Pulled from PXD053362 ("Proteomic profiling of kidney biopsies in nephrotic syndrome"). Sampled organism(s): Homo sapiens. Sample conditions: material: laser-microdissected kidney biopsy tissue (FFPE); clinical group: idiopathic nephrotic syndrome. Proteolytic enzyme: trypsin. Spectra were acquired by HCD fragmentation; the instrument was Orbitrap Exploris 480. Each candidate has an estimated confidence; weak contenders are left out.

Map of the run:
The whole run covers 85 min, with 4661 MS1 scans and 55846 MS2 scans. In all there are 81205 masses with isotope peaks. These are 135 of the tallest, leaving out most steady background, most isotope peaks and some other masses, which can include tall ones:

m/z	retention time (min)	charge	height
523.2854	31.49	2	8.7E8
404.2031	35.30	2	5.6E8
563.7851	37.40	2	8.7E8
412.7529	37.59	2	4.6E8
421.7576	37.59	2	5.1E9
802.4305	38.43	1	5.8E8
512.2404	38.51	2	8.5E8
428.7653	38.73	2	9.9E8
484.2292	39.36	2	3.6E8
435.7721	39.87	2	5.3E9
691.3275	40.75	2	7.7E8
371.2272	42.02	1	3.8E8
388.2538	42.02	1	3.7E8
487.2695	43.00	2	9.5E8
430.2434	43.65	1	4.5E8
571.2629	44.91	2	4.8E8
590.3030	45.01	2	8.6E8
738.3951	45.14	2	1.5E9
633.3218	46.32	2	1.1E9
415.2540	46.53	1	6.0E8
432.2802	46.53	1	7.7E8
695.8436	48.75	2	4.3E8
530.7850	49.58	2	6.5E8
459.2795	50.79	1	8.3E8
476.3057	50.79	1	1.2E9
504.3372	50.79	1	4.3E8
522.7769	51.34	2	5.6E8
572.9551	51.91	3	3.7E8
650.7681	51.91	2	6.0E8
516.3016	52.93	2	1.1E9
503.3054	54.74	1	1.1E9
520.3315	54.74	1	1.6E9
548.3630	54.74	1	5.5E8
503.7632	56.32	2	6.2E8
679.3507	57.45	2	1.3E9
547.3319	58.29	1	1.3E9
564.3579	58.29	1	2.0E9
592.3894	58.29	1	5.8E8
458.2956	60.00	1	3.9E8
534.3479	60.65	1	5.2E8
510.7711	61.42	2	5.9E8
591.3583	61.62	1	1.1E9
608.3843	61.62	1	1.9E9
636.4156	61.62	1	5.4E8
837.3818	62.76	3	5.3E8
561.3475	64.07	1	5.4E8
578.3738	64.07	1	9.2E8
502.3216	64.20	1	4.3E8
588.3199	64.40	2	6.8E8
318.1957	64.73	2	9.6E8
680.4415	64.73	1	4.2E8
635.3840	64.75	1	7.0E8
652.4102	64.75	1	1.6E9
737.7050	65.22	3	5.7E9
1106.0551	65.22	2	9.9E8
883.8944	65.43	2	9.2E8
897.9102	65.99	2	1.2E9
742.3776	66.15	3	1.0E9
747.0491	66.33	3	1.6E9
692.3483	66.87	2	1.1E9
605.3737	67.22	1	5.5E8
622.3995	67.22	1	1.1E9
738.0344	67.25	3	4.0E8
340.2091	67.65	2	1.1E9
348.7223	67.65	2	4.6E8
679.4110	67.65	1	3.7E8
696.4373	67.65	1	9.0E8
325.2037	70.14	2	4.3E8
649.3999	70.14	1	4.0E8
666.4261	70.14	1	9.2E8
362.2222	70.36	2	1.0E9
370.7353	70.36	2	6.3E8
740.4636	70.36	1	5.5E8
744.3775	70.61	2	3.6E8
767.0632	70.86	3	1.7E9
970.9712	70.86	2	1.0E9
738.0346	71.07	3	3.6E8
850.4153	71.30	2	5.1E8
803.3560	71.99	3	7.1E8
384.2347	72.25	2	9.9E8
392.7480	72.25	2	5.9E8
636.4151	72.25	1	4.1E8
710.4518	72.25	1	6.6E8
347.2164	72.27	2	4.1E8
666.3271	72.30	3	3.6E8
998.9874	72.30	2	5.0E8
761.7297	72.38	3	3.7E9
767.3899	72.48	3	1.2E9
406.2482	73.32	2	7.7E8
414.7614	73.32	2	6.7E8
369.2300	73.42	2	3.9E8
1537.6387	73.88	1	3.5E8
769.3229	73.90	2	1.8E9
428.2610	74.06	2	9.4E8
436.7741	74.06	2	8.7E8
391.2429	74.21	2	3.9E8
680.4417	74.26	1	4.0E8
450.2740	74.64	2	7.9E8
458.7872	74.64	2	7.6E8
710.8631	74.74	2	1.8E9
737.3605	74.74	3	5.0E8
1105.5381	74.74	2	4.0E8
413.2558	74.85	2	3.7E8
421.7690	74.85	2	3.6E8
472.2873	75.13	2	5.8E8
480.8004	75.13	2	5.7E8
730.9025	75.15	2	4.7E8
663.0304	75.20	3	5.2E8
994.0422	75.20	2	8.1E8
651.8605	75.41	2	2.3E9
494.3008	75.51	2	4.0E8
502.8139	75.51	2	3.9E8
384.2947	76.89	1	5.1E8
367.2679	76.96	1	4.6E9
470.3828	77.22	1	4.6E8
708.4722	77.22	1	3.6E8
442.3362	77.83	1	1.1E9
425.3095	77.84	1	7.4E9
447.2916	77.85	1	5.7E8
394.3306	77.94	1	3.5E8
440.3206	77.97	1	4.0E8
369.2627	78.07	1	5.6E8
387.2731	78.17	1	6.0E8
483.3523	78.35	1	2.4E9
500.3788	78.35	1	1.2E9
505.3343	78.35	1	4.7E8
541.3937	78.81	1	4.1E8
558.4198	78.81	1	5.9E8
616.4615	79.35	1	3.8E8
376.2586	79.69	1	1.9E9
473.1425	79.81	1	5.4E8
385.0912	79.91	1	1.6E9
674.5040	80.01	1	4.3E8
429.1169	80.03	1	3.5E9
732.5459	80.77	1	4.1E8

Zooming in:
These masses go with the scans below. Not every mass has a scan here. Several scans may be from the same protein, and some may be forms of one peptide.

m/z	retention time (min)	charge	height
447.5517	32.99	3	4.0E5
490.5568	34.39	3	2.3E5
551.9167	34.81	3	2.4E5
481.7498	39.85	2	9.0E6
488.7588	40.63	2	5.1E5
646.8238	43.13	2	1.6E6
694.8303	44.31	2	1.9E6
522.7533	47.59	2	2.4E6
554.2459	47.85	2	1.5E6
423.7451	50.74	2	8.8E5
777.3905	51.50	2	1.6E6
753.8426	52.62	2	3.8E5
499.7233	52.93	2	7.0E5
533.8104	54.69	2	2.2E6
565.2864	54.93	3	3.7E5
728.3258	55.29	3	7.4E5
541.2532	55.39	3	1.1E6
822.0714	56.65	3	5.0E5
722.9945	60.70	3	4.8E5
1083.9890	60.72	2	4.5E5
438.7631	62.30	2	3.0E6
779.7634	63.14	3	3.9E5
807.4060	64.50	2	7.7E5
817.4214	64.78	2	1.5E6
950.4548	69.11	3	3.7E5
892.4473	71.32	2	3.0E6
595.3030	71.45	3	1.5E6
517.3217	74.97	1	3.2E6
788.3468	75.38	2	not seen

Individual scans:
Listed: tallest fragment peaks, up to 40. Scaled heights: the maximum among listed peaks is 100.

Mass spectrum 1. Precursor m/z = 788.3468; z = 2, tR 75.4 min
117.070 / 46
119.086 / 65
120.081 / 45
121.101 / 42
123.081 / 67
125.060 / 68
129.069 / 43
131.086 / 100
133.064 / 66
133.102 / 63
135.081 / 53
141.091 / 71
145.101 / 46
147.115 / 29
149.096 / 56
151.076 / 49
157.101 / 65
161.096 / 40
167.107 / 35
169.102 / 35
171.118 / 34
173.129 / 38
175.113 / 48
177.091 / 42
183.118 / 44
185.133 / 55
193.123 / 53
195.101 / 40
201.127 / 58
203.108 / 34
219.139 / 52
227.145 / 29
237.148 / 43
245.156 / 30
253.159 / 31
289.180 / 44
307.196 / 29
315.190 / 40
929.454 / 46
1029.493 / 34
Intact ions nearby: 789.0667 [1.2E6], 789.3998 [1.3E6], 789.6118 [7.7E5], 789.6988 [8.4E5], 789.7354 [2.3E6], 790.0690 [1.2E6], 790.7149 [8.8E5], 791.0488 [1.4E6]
Proposed sequence: no confident match

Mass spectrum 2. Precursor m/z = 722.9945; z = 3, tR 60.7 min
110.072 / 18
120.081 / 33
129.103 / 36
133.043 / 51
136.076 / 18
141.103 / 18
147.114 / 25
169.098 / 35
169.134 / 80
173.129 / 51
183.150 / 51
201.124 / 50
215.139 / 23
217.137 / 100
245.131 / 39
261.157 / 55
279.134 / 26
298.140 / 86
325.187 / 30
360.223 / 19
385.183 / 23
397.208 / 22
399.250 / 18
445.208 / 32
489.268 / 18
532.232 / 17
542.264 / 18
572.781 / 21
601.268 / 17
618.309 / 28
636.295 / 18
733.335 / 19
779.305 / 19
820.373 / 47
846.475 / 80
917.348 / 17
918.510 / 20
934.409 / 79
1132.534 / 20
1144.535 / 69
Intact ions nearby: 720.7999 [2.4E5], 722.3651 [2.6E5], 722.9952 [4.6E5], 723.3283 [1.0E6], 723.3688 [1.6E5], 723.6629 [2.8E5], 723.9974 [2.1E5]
Proposed sequence: IMPAEFSSC(+57.02)PLNSDEEVNK
Match probability: 0.99
Fragment matches: 147.11: y1; 261.16: y2; 360.22: y3; 489.27: y4; 618.31: y5; 733.34: y6; 820.37: y7; 934.41: y8; 1144.54: y10; 572.78: y10 2+; 245.13: b2; 542.26: b5; 129.10: y1-H2O; 217.14: a2; 298.14: internal-PAE; 325.19: internal-PLN; 445.21: internal-PAEF; 120.08: immonium F; 133.04: immonium C(cam)

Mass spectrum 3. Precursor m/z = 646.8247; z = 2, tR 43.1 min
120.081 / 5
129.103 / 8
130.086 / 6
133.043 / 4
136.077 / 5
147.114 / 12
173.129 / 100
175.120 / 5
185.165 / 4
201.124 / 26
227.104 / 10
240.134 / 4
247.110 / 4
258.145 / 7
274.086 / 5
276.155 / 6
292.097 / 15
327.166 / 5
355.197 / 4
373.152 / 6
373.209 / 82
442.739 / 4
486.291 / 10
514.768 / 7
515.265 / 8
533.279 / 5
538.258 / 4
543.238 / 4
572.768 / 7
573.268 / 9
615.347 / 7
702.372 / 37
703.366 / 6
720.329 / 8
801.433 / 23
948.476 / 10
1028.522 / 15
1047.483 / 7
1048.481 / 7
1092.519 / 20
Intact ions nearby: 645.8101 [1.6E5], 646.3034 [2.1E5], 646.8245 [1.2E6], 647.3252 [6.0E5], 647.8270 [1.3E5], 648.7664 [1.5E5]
Proposed sequence: SLGSM(+15.99)VSEIPEK
Match probability: 0.99
Fragment matches: 147.11: y1; 276.16: y2; 373.21: y3; 486.29: y4; 615.35: y5; 702.37: y6; 801.43: y7; 948.48: y8; 1092.52: y10; 201.12: b2; 258.15: b3; 129.10: y1-H2O; 130.09: y1-NH3; 355.20: y3-H2O; 1028.52: y10-CH4SO; 538.26: y10-NH3 2+; 240.13: b3-H2O; 327.17: b4-H2O; 573.27: b6-H2O; 173.13: a2; 227.10: internal-PE; 247.11: internal-M(+15.99)V; 274.09: internal-GSM(+15.99)-H2O; 292.10: internal-GSM(+15.99)

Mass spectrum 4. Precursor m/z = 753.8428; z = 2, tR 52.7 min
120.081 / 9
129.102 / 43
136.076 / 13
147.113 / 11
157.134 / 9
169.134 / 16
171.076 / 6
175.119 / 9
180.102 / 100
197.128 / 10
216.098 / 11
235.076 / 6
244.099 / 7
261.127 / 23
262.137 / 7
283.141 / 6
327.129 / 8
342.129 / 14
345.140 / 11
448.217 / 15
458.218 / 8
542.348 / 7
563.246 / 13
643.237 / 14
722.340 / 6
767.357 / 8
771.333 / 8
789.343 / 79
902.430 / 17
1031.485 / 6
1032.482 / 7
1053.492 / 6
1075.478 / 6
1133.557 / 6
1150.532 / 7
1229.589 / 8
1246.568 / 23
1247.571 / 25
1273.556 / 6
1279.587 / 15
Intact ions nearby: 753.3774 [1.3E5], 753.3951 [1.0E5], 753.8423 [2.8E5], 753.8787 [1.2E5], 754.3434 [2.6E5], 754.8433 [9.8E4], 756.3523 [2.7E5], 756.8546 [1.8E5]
Proposed sequence: LM(+15.99)SQELPEDWDK
Match probability: 0.99
Fragment matches: 147.11: y1; 262.14: y2; 448.22: y3; 563.25: y4; 789.34: y6; 902.43: y7; 1031.49: y8; 1246.57: y10; 261.13: b2; 129.10: y1-H2O; 771.33: y6-H2O; 197.13: b2-CH4SO; 327.13: internal-SQE-H2O; 342.13: internal-PED; 345.14: internal-SQE; 643.24: internal-PEDWD; 1032.48: y8 M+1; 1247.57: y10 M+1

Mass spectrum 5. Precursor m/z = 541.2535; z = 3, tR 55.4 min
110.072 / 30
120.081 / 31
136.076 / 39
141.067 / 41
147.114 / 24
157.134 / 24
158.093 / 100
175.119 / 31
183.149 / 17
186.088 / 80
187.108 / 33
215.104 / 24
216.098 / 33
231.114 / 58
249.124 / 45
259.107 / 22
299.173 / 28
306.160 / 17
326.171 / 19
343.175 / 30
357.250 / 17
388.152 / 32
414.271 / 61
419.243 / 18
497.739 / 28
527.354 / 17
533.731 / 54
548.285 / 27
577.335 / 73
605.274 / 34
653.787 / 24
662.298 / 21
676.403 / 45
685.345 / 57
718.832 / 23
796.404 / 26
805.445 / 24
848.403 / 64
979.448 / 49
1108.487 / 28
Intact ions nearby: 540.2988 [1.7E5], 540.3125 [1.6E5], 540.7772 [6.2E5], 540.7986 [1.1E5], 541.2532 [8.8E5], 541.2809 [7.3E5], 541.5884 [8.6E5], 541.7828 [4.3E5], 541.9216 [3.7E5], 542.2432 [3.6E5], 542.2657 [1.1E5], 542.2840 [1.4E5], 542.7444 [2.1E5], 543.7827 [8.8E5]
Proposed sequence: NAINTEMYHEIMR
Match probability: 0.99
Fragment matches: 175.12: y1; 306.16: y2; 419.24: y3; 548.29: y4; 685.35: y5; 343.18: y5 2+; 848.40: y6; 979.45: y7; 1108.49: y8; 605.27: y9 2+; 662.30: y10 2+; 718.83: y11 2+; 186.09: b2; 299.17: b3; 653.79: y10-NH3 2+; 158.09: a2; 216.10: internal-NT; 110.07: immonium H; 136.08: immonium Y

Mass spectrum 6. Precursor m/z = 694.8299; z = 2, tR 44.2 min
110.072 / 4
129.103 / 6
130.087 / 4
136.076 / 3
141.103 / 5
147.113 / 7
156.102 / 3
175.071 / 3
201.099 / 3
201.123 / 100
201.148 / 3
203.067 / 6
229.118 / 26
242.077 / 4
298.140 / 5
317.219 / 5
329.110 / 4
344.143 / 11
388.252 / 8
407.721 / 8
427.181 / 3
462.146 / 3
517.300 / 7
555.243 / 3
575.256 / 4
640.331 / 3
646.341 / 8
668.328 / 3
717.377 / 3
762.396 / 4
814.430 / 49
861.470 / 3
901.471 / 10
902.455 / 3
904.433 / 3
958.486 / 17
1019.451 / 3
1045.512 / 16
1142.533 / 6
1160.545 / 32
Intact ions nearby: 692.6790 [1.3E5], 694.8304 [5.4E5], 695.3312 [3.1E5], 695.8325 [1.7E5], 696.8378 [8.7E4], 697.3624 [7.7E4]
Proposed sequence: DIDSGSPAEEAGLK
Match probability: 0.99
Fragment matches: 147.11: y1; 317.22: y3; 388.25: y4; 517.30: y5; 646.34: y6; 717.38: y7; 814.43: y8; 407.72: y8 2+; 901.47: y9; 958.49: y10; 1045.51: y11; 1160.55: y12; 229.12: b2; 344.14: b3; 129.10: y1-H2O; 130.09: y1-NH3; 1142.53: y12-H2O; 201.12: a2; 175.07: internal-DS-CO; 203.07: internal-DS; 298.14: internal-PAE; 427.18: internal-PAEE; 555.24: internal-PAEEAG

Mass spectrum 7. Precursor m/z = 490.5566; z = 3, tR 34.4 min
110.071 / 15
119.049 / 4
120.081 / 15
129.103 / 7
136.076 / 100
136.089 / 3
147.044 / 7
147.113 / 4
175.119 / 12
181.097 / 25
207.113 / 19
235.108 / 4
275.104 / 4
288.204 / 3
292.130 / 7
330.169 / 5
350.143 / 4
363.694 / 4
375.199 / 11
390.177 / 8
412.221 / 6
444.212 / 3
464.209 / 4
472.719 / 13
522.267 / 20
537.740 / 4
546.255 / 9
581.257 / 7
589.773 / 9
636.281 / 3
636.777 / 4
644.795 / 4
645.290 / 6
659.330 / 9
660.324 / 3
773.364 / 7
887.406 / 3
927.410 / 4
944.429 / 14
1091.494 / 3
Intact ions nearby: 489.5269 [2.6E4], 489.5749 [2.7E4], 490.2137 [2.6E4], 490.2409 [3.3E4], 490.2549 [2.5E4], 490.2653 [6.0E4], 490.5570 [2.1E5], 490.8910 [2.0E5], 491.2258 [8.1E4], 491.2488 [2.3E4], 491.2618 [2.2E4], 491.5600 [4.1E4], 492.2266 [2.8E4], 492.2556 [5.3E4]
Proposed sequence: YQSFGNNHFAER
Match probability: 0.99
Fragment matches: 175.12: y1; 375.20: y3; 522.27: y4; 659.33: y5; 330.17: y5 2+; 773.36: y6; 887.41: y7; 444.21: y7 2+; 944.43: y8; 472.72: y8 2+; 1091.49: y9; 546.26: y9 2+; 589.77: y10 2+; 292.13: b2; 927.41: y8-NH3; 464.21: y8-NH3 2+; 537.74: y9-NH3 2+; 581.26: y10-NH3 2+; 644.80: y11-H2O 2+; 645.29: y11-NH3 2+; 275.10: b2-NH3; 207.11: internal-SF-CO; 235.11: internal-SF; 110.07: immonium H; 120.08: immonium F; 136.08: immonium Y

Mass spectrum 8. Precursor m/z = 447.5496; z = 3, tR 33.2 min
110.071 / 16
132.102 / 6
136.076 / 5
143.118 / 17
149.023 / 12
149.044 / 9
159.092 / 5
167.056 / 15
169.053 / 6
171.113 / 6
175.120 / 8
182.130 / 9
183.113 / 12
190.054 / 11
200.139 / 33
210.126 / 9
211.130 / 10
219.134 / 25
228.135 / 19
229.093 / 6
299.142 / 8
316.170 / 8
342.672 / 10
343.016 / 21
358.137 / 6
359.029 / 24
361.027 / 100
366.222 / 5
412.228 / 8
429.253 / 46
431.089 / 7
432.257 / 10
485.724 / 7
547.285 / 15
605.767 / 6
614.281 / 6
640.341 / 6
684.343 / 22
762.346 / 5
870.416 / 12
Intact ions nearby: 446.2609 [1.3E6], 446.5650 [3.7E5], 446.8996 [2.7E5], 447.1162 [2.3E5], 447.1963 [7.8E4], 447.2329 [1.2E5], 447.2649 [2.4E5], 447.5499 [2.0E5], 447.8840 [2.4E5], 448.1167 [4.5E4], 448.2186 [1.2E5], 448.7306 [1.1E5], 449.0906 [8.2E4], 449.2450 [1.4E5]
Proposed sequence: INNEWHDAVSR
Match probability: 0.99
Fragment matches: 175.12: y1; 432.26: y4; 547.29: y5; 684.34: y6; 342.67: y6 2+; 870.42: y7; 614.28: y10 2+; 228.14: b2; 605.77: y10-NH3 2+; 210.13: b2-H2O; 200.14: a2; 358.14: internal-NNE; 110.07: immonium H; 159.09: immonium W

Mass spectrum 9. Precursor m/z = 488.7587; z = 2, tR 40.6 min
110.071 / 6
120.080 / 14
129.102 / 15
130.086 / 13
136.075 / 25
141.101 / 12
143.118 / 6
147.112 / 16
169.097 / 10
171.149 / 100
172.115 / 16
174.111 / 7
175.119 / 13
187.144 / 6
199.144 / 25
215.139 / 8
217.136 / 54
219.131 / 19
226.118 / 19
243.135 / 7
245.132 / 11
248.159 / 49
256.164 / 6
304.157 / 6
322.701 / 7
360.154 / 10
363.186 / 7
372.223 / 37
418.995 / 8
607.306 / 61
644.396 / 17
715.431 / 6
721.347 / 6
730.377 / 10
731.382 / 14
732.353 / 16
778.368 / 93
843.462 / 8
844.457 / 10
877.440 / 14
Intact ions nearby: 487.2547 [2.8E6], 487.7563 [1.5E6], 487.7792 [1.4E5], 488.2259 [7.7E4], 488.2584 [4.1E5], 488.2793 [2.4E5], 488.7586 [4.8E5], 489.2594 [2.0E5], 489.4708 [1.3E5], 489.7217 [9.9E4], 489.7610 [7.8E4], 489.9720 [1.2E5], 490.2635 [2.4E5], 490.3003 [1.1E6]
Proposed sequence: none found

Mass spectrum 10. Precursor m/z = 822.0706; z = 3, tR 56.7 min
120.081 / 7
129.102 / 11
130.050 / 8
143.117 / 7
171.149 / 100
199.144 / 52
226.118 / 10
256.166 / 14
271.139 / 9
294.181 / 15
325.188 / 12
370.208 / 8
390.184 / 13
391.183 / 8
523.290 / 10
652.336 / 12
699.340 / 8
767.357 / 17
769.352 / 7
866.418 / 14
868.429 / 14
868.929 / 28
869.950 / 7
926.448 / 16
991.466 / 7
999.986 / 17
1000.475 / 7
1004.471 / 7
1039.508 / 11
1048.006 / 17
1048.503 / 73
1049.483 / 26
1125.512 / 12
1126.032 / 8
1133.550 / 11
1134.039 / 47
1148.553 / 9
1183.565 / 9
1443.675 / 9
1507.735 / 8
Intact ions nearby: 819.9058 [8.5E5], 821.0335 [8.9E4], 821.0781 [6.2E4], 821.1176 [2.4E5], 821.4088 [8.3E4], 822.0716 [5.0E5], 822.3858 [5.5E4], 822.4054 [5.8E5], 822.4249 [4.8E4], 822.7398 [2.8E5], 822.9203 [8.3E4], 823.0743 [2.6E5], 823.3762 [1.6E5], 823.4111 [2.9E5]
Proposed sequence: VVGNPFDSK(+14.02)TEQGPQVDETQFK
Match probability: 0.25
Lower-ranked matches: VVGNPFDSKTE(+14.02)QGPQVDETQFK (prob. 0.10); anything else (prob. 0.65)
Too few site-determining ions to place the modification firmly.
Fragment matches, assuming the first: 294.18: y2; 523.29: y4; 652.34: y5; 767.36: y6; 866.42: y7; 1148.55: y10; 868.43: y15 2+; 1048.01: y18 2+; 1133.55: y20 2+; 199.14: b2; 256.17: b3; 370.21: b4; 129.10: y1-H2O; 1039.51: y18-NH3 2+; 171.15: a2; 226.12: internal-PQ; 271.14: internal-VGN; 325.19: internal-PQV; 120.08: immonium F; 868.93: y15 2+ M+1

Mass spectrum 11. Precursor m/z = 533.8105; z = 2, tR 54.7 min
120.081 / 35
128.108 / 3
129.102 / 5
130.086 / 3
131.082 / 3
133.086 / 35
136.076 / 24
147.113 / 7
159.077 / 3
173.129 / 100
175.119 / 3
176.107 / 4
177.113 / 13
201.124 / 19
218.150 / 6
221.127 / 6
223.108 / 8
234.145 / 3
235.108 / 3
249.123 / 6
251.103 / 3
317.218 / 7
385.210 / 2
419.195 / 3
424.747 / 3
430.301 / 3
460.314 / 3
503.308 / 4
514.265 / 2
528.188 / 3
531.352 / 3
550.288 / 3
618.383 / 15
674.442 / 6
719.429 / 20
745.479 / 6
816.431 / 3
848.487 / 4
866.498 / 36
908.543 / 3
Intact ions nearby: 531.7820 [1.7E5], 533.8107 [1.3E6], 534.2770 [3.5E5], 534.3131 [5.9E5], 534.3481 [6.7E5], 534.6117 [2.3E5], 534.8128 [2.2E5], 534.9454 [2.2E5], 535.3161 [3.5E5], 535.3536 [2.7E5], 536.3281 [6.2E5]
Proposed sequence: SIFTSTIVAK
Match probability: 0.99
Fragment matches: 147.11: y1; 218.15: y2; 317.22: y3; 430.30: y4; 531.35: y5; 618.38: y6; 719.43: y7; 866.50: y8; 201.12: b2; 129.10: y1-H2O; 130.09: y1-NH3; 848.49: y8-H2O; 424.75: y8-H2O 2+; 173.13: a2; 221.13: internal-FT-CO; 249.12: internal-FT; 120.08: immonium F

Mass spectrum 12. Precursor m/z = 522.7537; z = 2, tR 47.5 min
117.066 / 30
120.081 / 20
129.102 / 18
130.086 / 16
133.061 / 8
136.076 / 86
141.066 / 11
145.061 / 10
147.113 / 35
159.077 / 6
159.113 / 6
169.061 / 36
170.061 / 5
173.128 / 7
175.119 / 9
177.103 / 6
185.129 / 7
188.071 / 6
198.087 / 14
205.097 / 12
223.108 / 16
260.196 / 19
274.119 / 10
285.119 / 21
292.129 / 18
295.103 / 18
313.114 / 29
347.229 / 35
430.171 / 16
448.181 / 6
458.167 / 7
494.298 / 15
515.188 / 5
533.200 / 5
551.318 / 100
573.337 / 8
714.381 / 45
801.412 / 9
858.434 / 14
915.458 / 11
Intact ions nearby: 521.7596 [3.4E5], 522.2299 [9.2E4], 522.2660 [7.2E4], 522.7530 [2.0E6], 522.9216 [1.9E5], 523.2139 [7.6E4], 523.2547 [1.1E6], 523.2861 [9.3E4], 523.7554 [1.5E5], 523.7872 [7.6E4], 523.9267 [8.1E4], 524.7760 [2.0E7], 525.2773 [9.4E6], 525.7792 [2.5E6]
Proposed sequence: EGGSYGFSLK
Match probability: 0.99
Fragment matches: 147.11: y1; 260.20: y2; 347.23: y3; 494.30: y4; 551.32: y5; 714.38: y6; 801.41: y7; 858.43: y8; 915.46: y9; 129.10: y1-H2O; 130.09: y1-NH3; 169.06: b2-H2O; 313.11: b4-H2O; 533.20: b6-H2O; 159.08: a2; 117.07: internal-GS-CO; 145.06: internal-GS; 177.10: internal-GF-CO; 205.10: internal-GF; 274.12: internal-GFS-H2O; 292.13: internal-GFS; 120.08: immonium F; 136.08: immonium Y

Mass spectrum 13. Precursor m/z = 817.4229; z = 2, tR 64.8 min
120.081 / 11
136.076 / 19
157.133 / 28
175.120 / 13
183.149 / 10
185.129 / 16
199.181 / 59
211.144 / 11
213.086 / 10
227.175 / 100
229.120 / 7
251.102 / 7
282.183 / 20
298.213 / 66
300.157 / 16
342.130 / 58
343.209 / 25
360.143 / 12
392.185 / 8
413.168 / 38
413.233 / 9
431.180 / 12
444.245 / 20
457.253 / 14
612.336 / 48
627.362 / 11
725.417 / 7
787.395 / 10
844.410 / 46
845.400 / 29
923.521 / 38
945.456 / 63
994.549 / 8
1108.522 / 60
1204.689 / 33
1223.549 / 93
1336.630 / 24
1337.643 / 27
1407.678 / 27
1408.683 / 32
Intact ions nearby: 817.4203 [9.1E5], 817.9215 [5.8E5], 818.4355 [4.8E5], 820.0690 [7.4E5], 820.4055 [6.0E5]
Proposed sequence: LLAIDYTGC(+57.02)GINPAR
Match probability: 0.99
Fragment matches: 175.12: y1; 343.21: y3; 457.25: y4; 627.36: y6; 787.40: y7; 844.41: y8; 945.46: y9; 1108.52: y10; 1223.55: y11; 1336.63: y12; 1407.68: y13; 227.18: b2; 298.21: b3; 199.18: a2; 157.13: internal-LA-CO; 185.13: internal-LA; 229.12: internal-ID; 300.16: internal-AID; 392.19: internal-IDY; 136.08: immonium Y; 1337.64: y12 M+1; 1408.68: y13 M+1

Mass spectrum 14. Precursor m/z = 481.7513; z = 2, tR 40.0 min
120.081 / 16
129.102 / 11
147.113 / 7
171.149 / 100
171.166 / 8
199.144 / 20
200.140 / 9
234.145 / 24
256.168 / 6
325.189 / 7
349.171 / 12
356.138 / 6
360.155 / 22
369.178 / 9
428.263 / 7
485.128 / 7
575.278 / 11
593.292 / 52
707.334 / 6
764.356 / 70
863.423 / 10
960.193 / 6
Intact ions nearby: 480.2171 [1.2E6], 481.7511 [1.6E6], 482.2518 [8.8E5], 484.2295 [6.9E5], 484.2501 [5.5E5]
Proposed sequence: VVGNPFDSK
Match probability: 0.99
Fragment matches: 147.11: y1; 234.15: y2; 349.17: y3; 593.29: y5; 707.33: y6; 764.36: y7; 863.42: y8; 199.14: b2; 256.17: b3; 129.10: y1-H2O; 575.28: y5-H2O; 171.15: a2; 360.16: internal-PFD; 120.08: immonium F

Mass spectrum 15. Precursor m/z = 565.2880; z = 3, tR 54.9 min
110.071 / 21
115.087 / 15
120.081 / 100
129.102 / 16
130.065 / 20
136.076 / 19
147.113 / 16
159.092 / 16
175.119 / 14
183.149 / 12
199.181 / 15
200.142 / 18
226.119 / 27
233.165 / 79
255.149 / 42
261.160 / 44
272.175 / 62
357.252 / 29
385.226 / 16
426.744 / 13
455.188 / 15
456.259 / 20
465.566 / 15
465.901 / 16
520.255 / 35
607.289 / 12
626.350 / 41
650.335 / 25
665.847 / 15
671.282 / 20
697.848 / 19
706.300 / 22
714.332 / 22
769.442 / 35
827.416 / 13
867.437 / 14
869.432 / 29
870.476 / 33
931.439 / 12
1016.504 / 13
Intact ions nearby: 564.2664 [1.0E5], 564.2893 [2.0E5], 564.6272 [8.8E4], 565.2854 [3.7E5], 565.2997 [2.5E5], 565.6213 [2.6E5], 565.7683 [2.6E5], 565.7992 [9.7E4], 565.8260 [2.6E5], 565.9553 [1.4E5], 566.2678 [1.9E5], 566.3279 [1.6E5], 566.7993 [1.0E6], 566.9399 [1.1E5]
Proposed sequence: WLPQNDLLGHPM(+15.99)TR
Match probability: 0.90
Fragment matches: 175.12: y1; 520.26: y4; 714.33: y6; 827.42: y7; 697.85: y12 2+; 465.57: y12 3+; 867.44: b7; 456.26: y4-CH4SO; 650.34: y6-CH4SO; 665.85: y12-CH4SO 2+; 272.18: a2; 455.19: internal-PQND; 110.07: immonium H; 159.09: immonium W; 465.90: y12 3+ M+1

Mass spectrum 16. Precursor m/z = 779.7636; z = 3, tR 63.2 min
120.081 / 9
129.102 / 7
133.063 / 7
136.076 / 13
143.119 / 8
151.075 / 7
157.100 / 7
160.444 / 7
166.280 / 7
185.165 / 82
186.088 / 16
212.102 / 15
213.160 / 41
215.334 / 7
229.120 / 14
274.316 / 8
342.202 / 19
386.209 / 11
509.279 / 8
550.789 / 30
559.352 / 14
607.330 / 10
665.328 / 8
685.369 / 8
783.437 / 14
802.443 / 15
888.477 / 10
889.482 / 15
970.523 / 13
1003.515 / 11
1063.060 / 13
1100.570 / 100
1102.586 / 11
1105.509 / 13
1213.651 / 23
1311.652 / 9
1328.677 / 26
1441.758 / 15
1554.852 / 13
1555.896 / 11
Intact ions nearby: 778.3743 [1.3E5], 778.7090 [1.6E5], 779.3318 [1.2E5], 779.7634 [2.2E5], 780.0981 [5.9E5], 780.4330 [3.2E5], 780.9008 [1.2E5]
Proposed sequence: LVGQGASAVLLDLPNSGGEAQAK(+14.02)K
Match probability: 0.35
Lower-ranked matches: anything else (prob. 0.65)
Fragment matches: 559.35: y5; 802.44: y8; 889.48: y9; 1003.52: y10; 1100.57: y11; 550.79: y11 2+; 1213.65: y12; 607.33: y12 2+; 1328.68: y13; 1441.76: y14; 1554.85: y15; 970.52: y20 2+; 1063.06: y22 2+; 213.16: b2; 783.44: b9; 129.10: y1-H2O; 1311.65: y13-NH3; 509.28: b6-NH3; 185.17: a2; 186.09: internal-GQ; 212.10: internal-PN; 229.12: internal-LD; 342.20: internal-LLD

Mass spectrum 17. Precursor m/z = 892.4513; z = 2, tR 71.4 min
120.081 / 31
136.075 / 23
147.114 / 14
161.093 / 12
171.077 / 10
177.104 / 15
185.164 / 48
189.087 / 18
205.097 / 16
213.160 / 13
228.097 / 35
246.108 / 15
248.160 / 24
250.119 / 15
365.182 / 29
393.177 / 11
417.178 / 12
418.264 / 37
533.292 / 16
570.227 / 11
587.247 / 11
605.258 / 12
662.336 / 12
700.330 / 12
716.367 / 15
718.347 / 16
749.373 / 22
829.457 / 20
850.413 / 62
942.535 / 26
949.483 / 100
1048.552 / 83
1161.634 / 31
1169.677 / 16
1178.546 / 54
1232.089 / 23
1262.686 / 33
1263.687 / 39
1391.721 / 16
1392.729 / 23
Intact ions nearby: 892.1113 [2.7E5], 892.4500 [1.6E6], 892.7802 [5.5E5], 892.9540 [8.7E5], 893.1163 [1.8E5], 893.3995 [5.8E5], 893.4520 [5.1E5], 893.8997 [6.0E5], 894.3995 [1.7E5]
Proposed sequence: STGFETLVVTSEDGITK
Match probability: 0.99
Fragment matches: 147.11: y1; 248.16: y2; 418.26: y4; 533.29: y5; 662.34: y6; 749.37: y7; 850.41: y8; 949.48: y9; 1048.55: y10; 1161.63: y11; 1262.69: y12; 1391.72: y13; 189.09: b2; 246.11: b3; 393.18: b4; 171.08: b2-H2O; 228.10: b3-H2O; 605.26: b6-H2O; 718.35: b7-H2O; 161.09: a2; 365.18: a4; 177.10: internal-GF-CO; 185.16: internal-LV-CO; 205.10: internal-GF; 213.16: internal-LV; 120.08: immonium F; 1263.69: y12 M+1; 1392.73: y13 M+1

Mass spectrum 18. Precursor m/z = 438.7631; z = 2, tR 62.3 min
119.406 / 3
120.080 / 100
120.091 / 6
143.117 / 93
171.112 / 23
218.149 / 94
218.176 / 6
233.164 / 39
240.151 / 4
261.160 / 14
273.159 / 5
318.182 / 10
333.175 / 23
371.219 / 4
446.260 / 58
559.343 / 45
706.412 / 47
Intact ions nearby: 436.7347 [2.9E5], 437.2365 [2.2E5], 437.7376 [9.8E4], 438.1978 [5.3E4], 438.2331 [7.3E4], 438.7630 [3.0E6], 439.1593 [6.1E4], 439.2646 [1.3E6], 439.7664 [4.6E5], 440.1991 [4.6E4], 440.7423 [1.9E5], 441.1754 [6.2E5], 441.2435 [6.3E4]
Proposed sequence: LGFLLGEK
Match probability: 0.99
Fragment matches: 333.18: y3; 446.26: y4; 559.34: y5; 706.41: y6; 171.11: b2; 318.18: b3; 143.12: a2; 233.16: internal-FL-CO; 261.16: internal-FL; 120.08: immonium F

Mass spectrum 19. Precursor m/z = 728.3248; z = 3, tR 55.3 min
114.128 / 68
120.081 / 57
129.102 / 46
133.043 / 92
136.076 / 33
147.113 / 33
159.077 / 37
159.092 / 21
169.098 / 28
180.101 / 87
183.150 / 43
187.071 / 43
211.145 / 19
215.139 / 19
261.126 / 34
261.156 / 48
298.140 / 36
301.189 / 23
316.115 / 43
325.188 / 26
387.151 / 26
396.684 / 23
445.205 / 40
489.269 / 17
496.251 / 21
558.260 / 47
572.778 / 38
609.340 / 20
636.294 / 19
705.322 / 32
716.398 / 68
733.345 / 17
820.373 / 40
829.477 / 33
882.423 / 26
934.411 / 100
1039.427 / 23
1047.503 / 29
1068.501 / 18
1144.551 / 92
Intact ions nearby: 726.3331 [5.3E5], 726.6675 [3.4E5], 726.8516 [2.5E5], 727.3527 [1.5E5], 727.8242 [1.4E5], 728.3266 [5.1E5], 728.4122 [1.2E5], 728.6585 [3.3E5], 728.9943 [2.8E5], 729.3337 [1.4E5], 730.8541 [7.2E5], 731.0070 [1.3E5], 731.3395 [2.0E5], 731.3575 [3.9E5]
Relative to scan 2, the neutral mass is about 15.99 Da heavier. The peaks in common include scan 2's y1, y2, y4, y6, y7, y8, y10 and y10 2+. Moved by the same mass: scan 2's b2 to 261.13, b5 to 558.26.
Proposed sequence: IM(+15.99)PAEFSSC(+57.02)PLNSDEEVNK
Match probability: 0.95
Fragment matches: 147.11: y1; 261.16: y2; 489.27: y4; 733.35: y6; 820.37: y7; 934.41: y8; 1047.50: y9; 1144.55: y10; 572.78: y10 2+; 261.13: b2; 558.26: b5; 705.32: b6; 1039.43: b9; 129.10: y1-H2O; 298.14: internal-PAE; 325.19: internal-PLN; 120.08: immonium F; 133.04: immonium C(cam)

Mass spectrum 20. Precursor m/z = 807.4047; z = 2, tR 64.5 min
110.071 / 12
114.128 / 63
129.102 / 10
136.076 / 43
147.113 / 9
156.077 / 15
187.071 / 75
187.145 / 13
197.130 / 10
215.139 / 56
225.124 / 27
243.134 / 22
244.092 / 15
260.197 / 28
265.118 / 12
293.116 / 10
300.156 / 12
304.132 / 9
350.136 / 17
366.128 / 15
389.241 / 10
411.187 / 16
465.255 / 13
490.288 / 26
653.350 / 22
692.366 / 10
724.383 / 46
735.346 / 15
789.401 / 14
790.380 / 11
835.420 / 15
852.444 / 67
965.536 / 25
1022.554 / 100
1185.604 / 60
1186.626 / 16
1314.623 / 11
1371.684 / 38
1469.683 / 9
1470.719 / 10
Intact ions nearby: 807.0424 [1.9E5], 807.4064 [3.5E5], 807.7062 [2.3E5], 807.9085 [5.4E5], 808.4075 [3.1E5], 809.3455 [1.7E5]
Proposed sequence: ELGEYGLQAYTE(+14.02)VK
Match probability: 0.50
Lower-ranked matches: anything else (prob. 0.50)
Fragment matches: 147.11: y1; 389.24: y3; 490.29: y4; 653.35: y5; 724.38: y6; 852.44: y7; 965.54: y8; 1022.55: y9; 1185.60: y10; 1371.68: y12; 243.13: b2; 300.16: b3; 129.10: y1-H2O; 835.42: y7-NH3; 225.12: b2-H2O; 411.19: b4-H2O; 215.14: a2; 187.07: internal-GE; 265.12: internal-YT; 293.12: internal-EY; 350.14: internal-GEY; 136.08: immonium Y

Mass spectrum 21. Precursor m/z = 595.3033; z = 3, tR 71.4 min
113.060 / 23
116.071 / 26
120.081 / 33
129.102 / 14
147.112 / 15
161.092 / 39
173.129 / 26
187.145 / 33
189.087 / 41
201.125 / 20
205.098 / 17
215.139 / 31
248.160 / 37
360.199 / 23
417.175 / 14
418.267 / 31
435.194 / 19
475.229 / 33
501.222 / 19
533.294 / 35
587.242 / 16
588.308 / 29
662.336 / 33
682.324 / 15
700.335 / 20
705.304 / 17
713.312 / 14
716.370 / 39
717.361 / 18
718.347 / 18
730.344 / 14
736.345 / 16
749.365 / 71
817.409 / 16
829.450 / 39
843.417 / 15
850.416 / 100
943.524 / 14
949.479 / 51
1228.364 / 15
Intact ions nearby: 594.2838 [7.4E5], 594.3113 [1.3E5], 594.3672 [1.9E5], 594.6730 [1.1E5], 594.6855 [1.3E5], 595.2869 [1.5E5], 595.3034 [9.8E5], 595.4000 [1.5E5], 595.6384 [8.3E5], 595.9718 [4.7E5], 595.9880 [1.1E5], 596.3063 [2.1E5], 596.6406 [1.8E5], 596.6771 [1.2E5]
Same neutral mass as scan 17, at another charge and at about the same time. Shared peaks include that scan's y1, y2, y4, y5, y6, y7, y8 and y9.
Proposed sequence: STGFETLVVTSEDGITK
Match probability: 0.99
Fragment matches: 147.11: y1; 248.16: y2; 418.27: y4; 533.29: y5; 662.34: y6; 749.37: y7; 850.42: y8; 949.48: y9; 189.09: b2; 736.35: b7; 129.10: y1-H2O; 116.07: y2-NH3 2+; 201.13: y4-NH3 2+; 718.35: b7-H2O; 817.41: b8-H2O; 161.09: a2; 187.15: internal-TL-CO; 205.10: internal-GF; 215.14: internal-TL; 120.08: immonium F

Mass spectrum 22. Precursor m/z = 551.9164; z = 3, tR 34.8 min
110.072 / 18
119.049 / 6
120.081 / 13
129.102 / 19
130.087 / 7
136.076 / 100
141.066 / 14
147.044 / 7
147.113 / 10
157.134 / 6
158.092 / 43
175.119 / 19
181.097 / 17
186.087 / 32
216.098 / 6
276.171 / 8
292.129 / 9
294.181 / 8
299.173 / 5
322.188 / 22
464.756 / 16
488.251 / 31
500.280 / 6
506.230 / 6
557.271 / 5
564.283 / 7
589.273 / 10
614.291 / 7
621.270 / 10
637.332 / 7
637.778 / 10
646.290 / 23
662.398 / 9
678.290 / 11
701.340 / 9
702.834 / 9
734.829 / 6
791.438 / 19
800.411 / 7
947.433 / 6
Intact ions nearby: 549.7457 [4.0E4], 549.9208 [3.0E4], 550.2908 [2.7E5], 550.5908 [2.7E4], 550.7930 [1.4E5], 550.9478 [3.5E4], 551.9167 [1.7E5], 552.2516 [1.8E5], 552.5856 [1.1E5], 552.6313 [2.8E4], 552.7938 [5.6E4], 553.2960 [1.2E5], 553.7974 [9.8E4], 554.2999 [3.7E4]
Compared with scan 5, the neutral mass is about 31.99 Da heavier. The peaks in common include scan 5's b2, b3 and y1. Moved by the same mass, divided by the ion's charge: that scan's y9 2+ to 621.27, y10 2+ to 678.29, y11 2+ to 734.83.
Proposed sequence: NAINTEM(+15.99)YHEIM(+15.99)R
Match probability: 0.99
Fragment matches: 175.12: y1; 564.28: y4; 701.34: y5; 506.23: y7 2+; 621.27: y9 2+; 678.29: y10 2+; 734.83: y11 2+; 186.09: b2; 299.17: b3; 500.28: y4-CH4SO; 800.41: y6-CH4SO; 589.27: y9-CH4SO 2+; 646.29: y10-CH4SO 2+; 702.83: y11-CH4SO 2+; 158.09: a2; 216.10: internal-NT; 110.07: immonium H; 136.08: immonium Y

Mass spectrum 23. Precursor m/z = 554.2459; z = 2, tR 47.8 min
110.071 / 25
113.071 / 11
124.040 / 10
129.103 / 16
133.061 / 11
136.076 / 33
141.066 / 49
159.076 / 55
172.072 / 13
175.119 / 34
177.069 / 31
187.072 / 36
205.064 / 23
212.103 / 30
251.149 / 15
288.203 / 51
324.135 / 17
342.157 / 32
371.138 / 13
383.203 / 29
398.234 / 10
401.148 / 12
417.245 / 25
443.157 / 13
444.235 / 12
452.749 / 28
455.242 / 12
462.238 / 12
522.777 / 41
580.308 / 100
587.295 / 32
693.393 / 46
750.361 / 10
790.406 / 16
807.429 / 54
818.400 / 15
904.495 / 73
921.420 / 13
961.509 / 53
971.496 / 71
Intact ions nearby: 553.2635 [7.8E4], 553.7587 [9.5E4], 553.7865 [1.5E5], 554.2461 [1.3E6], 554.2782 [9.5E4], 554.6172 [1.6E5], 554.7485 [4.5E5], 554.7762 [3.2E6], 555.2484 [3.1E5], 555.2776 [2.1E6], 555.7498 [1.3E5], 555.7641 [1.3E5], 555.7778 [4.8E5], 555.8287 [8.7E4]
Proposed sequence: GENGYGFHLN
Match probability: 0.85
Lower-ranked matches: anything else (prob. 0.15)
Fragment matches: 133.06: y1; 383.20: y3; 587.30: y5; 750.36: y6; 921.42: y8; 187.07: b2; 159.08: a2; 342.16: internal-GFH; 455.24: internal-GFHL; 110.07: immonium H; 136.08: immonium Y

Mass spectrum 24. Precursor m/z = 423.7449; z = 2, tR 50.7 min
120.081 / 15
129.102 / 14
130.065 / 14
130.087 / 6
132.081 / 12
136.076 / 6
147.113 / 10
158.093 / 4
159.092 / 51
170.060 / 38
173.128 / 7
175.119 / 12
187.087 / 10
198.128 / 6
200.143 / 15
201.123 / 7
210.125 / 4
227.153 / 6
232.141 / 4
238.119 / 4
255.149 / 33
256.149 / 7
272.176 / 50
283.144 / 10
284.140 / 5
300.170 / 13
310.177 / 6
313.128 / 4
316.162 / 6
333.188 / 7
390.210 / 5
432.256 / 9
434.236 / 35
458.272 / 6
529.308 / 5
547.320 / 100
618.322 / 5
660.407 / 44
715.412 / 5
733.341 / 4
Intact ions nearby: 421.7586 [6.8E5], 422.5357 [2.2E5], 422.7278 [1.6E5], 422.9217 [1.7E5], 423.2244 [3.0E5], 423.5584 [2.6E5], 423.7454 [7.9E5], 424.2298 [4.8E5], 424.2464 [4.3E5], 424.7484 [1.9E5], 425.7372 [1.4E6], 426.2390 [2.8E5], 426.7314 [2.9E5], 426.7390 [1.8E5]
Proposed sequence: WLLTTGR
Match probability: 0.99
Fragment matches: 175.12: y1; 232.14: y2; 333.19: y3; 434.24: y4; 547.32: y5; 660.41: y6; 300.17: b2; 158.09: y1-NH3; 316.16: y3-NH3; 529.31: y5-H2O; 272.18: a2; 159.09: immonium W

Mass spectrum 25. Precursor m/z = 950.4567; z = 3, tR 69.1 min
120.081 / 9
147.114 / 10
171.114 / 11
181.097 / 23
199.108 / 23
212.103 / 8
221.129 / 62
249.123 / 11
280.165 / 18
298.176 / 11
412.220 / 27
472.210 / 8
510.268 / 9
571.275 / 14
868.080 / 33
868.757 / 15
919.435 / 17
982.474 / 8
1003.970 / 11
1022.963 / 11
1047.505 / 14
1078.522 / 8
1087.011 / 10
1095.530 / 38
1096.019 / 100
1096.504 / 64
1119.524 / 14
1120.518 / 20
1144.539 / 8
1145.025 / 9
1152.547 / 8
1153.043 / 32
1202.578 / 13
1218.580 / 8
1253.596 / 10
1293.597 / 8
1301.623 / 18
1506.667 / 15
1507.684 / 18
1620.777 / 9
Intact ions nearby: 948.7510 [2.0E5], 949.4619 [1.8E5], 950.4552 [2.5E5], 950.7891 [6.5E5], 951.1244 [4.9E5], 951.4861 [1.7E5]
Proposed sequence: TFPTVNPSTGEVIC(+57.02)QVAEGDK(+14.02)EDVDK
Match probability: 0.15
Lower-ranked matches: TFPTVNPSTGEVIC(+57.02)QVAEGDKE(+14.02)DVDK (prob. 0.05); TFPTVNPSTGEVIC(+57.02)QVAEGDKED(+14.02)VDK (prob. 0.05); TFPTVNPSTGEVIC(+57.02)QVAEGDKEDVD(+14.02)K (prob. 0.05); anything else (prob. 0.70)
Too few site-determining ions to place the modification firmly.
Fragment matches, assuming the first: 147.11: y1; 919.44: y8; 1119.52: y10; 1218.58: y11; 1506.67: y13; 1095.53: y20 2+; 1152.55: y21 2+; 249.12: b2; 1087.01: y20-NH3 2+; 221.13: a2; 280.17: internal-PTV-H2O; 298.18: internal-PTV; 412.22: internal-PTVN; 571.28: internal-PSTGEV; 120.08: immonium F

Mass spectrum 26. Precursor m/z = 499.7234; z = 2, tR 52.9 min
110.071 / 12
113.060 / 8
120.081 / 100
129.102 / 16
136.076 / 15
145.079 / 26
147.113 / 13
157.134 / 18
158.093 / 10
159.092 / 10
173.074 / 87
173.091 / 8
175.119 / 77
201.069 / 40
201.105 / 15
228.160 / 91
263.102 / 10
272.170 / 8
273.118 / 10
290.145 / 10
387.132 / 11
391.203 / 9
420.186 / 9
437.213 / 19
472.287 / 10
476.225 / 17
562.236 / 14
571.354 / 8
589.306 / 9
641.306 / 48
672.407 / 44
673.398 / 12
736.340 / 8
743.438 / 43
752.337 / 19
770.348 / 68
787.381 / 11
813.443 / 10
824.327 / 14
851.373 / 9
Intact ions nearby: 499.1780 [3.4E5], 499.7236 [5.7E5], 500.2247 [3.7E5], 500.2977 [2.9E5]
Proposed sequence: FDM(+15.99)IWDR
Match probability: 0.99
Fragment matches: 175.12: y1; 290.15: y2; 476.23: y3; 589.31: y4; 736.34: y5; 851.37: y6; 263.10: b2; 824.33: b6; 158.09: y1-NH3; 273.12: y2-NH3; 562.24: internal-DM(+15.99)IW; 120.08: immonium F; 159.09: immonium W

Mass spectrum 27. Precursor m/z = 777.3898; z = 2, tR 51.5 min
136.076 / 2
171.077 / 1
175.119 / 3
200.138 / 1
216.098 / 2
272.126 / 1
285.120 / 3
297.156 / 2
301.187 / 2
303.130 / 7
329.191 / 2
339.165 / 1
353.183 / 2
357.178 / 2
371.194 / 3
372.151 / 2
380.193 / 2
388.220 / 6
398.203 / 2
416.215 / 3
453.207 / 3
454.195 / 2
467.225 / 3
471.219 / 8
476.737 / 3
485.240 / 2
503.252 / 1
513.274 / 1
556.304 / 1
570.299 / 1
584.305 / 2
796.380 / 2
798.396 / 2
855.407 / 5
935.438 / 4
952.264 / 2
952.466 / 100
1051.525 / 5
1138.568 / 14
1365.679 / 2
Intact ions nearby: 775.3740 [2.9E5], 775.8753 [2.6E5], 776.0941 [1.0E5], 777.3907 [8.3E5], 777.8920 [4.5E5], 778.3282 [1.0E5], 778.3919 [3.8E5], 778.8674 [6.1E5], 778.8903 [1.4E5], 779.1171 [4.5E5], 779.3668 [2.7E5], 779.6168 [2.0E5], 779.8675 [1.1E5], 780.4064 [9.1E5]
Proposed sequence: STGGISVPGPMGPSGPR
Match probability: 0.99
Fragment matches: 175.12: y1; 329.19: y3; 513.27: y5; 570.30: y6; 798.40: y8; 855.41: y9; 952.47: y10; 476.74: y10 2+; 1051.53: y11; 1365.68: y15; 303.13: b4; 416.22: b5; 503.25: b6; 1138.57: b13; 935.44: y10-NH3; 171.08: b2-H2O; 285.12: b4-H2O; 398.20: b5-H2O; 485.24: b6-H2O; 584.31: b7-H2O; 388.22: a5; 216.10: internal-TGG; 339.17: internal-PSGP

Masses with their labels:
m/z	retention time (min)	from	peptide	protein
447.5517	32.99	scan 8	INNEWHDAVSR	ALDH2
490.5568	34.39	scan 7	YQSFGNNHFAER	UGT1A6
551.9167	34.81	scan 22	NAINTEM(+15.99)YHEIM(+15.99)R	ECI2
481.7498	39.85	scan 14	VVGNPFDSK	ALDH2
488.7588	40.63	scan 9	unknown	-
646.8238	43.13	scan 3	SLGSM(+15.99)VSEIPEK	UGT1A6 (or a close relative)
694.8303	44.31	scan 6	DIDSGSPAEEAGLK	PDZK1 (or a close relative)
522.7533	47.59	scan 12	EGGSYGFSLK	PDZK1
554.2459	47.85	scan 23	GENGYGFHLN	PDZK1 (or a close relative)
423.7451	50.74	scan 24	WLLTTGR	SLC22A12
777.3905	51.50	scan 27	STGGISVPGPMGPSGPR	COL1A1
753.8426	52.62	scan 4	LM(+15.99)SQELPEDWDK	P4HB
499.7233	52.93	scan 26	FDM(+15.99)IWDR	TPMT
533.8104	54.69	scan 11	SIFTSTIVAK	SLC22A12
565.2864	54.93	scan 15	WLPQNDLLGHPM(+15.99)TR	UGT1A6 (or a close relative)
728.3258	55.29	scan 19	IM(+15.99)PAEFSSC(+57.02)PLNSDEEVNK	C11orf54
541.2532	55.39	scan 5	NAINTEMYHEIMR	ECI2
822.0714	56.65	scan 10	VVGNPFDSK(+14.02)TEQGPQVDETQFK (only a guess)	ALDH2, if the peptide is right
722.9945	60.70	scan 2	IMPAEFSSC(+57.02)PLNSDEEVNK	C11orf54
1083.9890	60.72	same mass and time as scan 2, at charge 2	IMPAEFSSC(+57.02)PLNSDEEVNK	C11orf54
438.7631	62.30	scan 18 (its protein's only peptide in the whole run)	LGFLLGEK	TANC2 (rests on one peptide)
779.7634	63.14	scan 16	LVGQGASAVLLDLPNSGGEAQAK(+14.02)K (only a guess)	HSD17B10, if the peptide is right
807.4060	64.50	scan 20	ELGEYGLQAYTE(+14.02)VK (uncertain)	ALDH2, if the peptide is right
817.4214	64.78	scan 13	LLAIDYTGC(+57.02)GINPAR	AQP1
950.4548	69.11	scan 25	TFPTVNPSTGEVIC(+57.02)QVAEGDK(+14.02)EDVDK (only a guess)	ALDH2, if the peptide is right
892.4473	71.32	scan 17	STGFETLVVTSEDGITK	ECI2
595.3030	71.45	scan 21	STGFETLVVTSEDGITK	ECI2
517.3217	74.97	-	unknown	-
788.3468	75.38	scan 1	unknown	-

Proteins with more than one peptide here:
- Scans 3, 7 and 15: 3 peptides of UDP-glucuronosyltransferase 1A6 (UGT1A6, P19224). These scans cover residues 91-102, 305-316 and 353-366 of its 532 residues. 2 of the peptides could also come from a close relative.
- Scans 5, 17, 21 and 22: 2 peptides of Enoyl-CoA delta isomerase 2 (ECI2, O75521). These scans cover residues 136-152 and 162-174 of its 394 residues.
- Scans 6, 12 and 23: 3 peptides of Na(+)/H(+) exchange regulatory cofactor NHE-RF3 (PDZK1, Q5T2W1). These scans cover residues 141-150, 270-283 and 384-393 of its 519 residues. 2 of the peptides could also come from a close relative.
- Scans 8 and 14: 2 peptides of Aldehyde dehydrogenase, mitochondrial (ALDH2, P05091). These scans cover residues 41-51 and 347-355 of its 517 residues. Scans 10, 20 and 25 may belong here too.
- Scans 11 and 24: 2 peptides of Solute carrier family 22 member 12 (SLC22A12, Q96S37). These scans cover residues 125-134 and 285-291 of its 553 residues.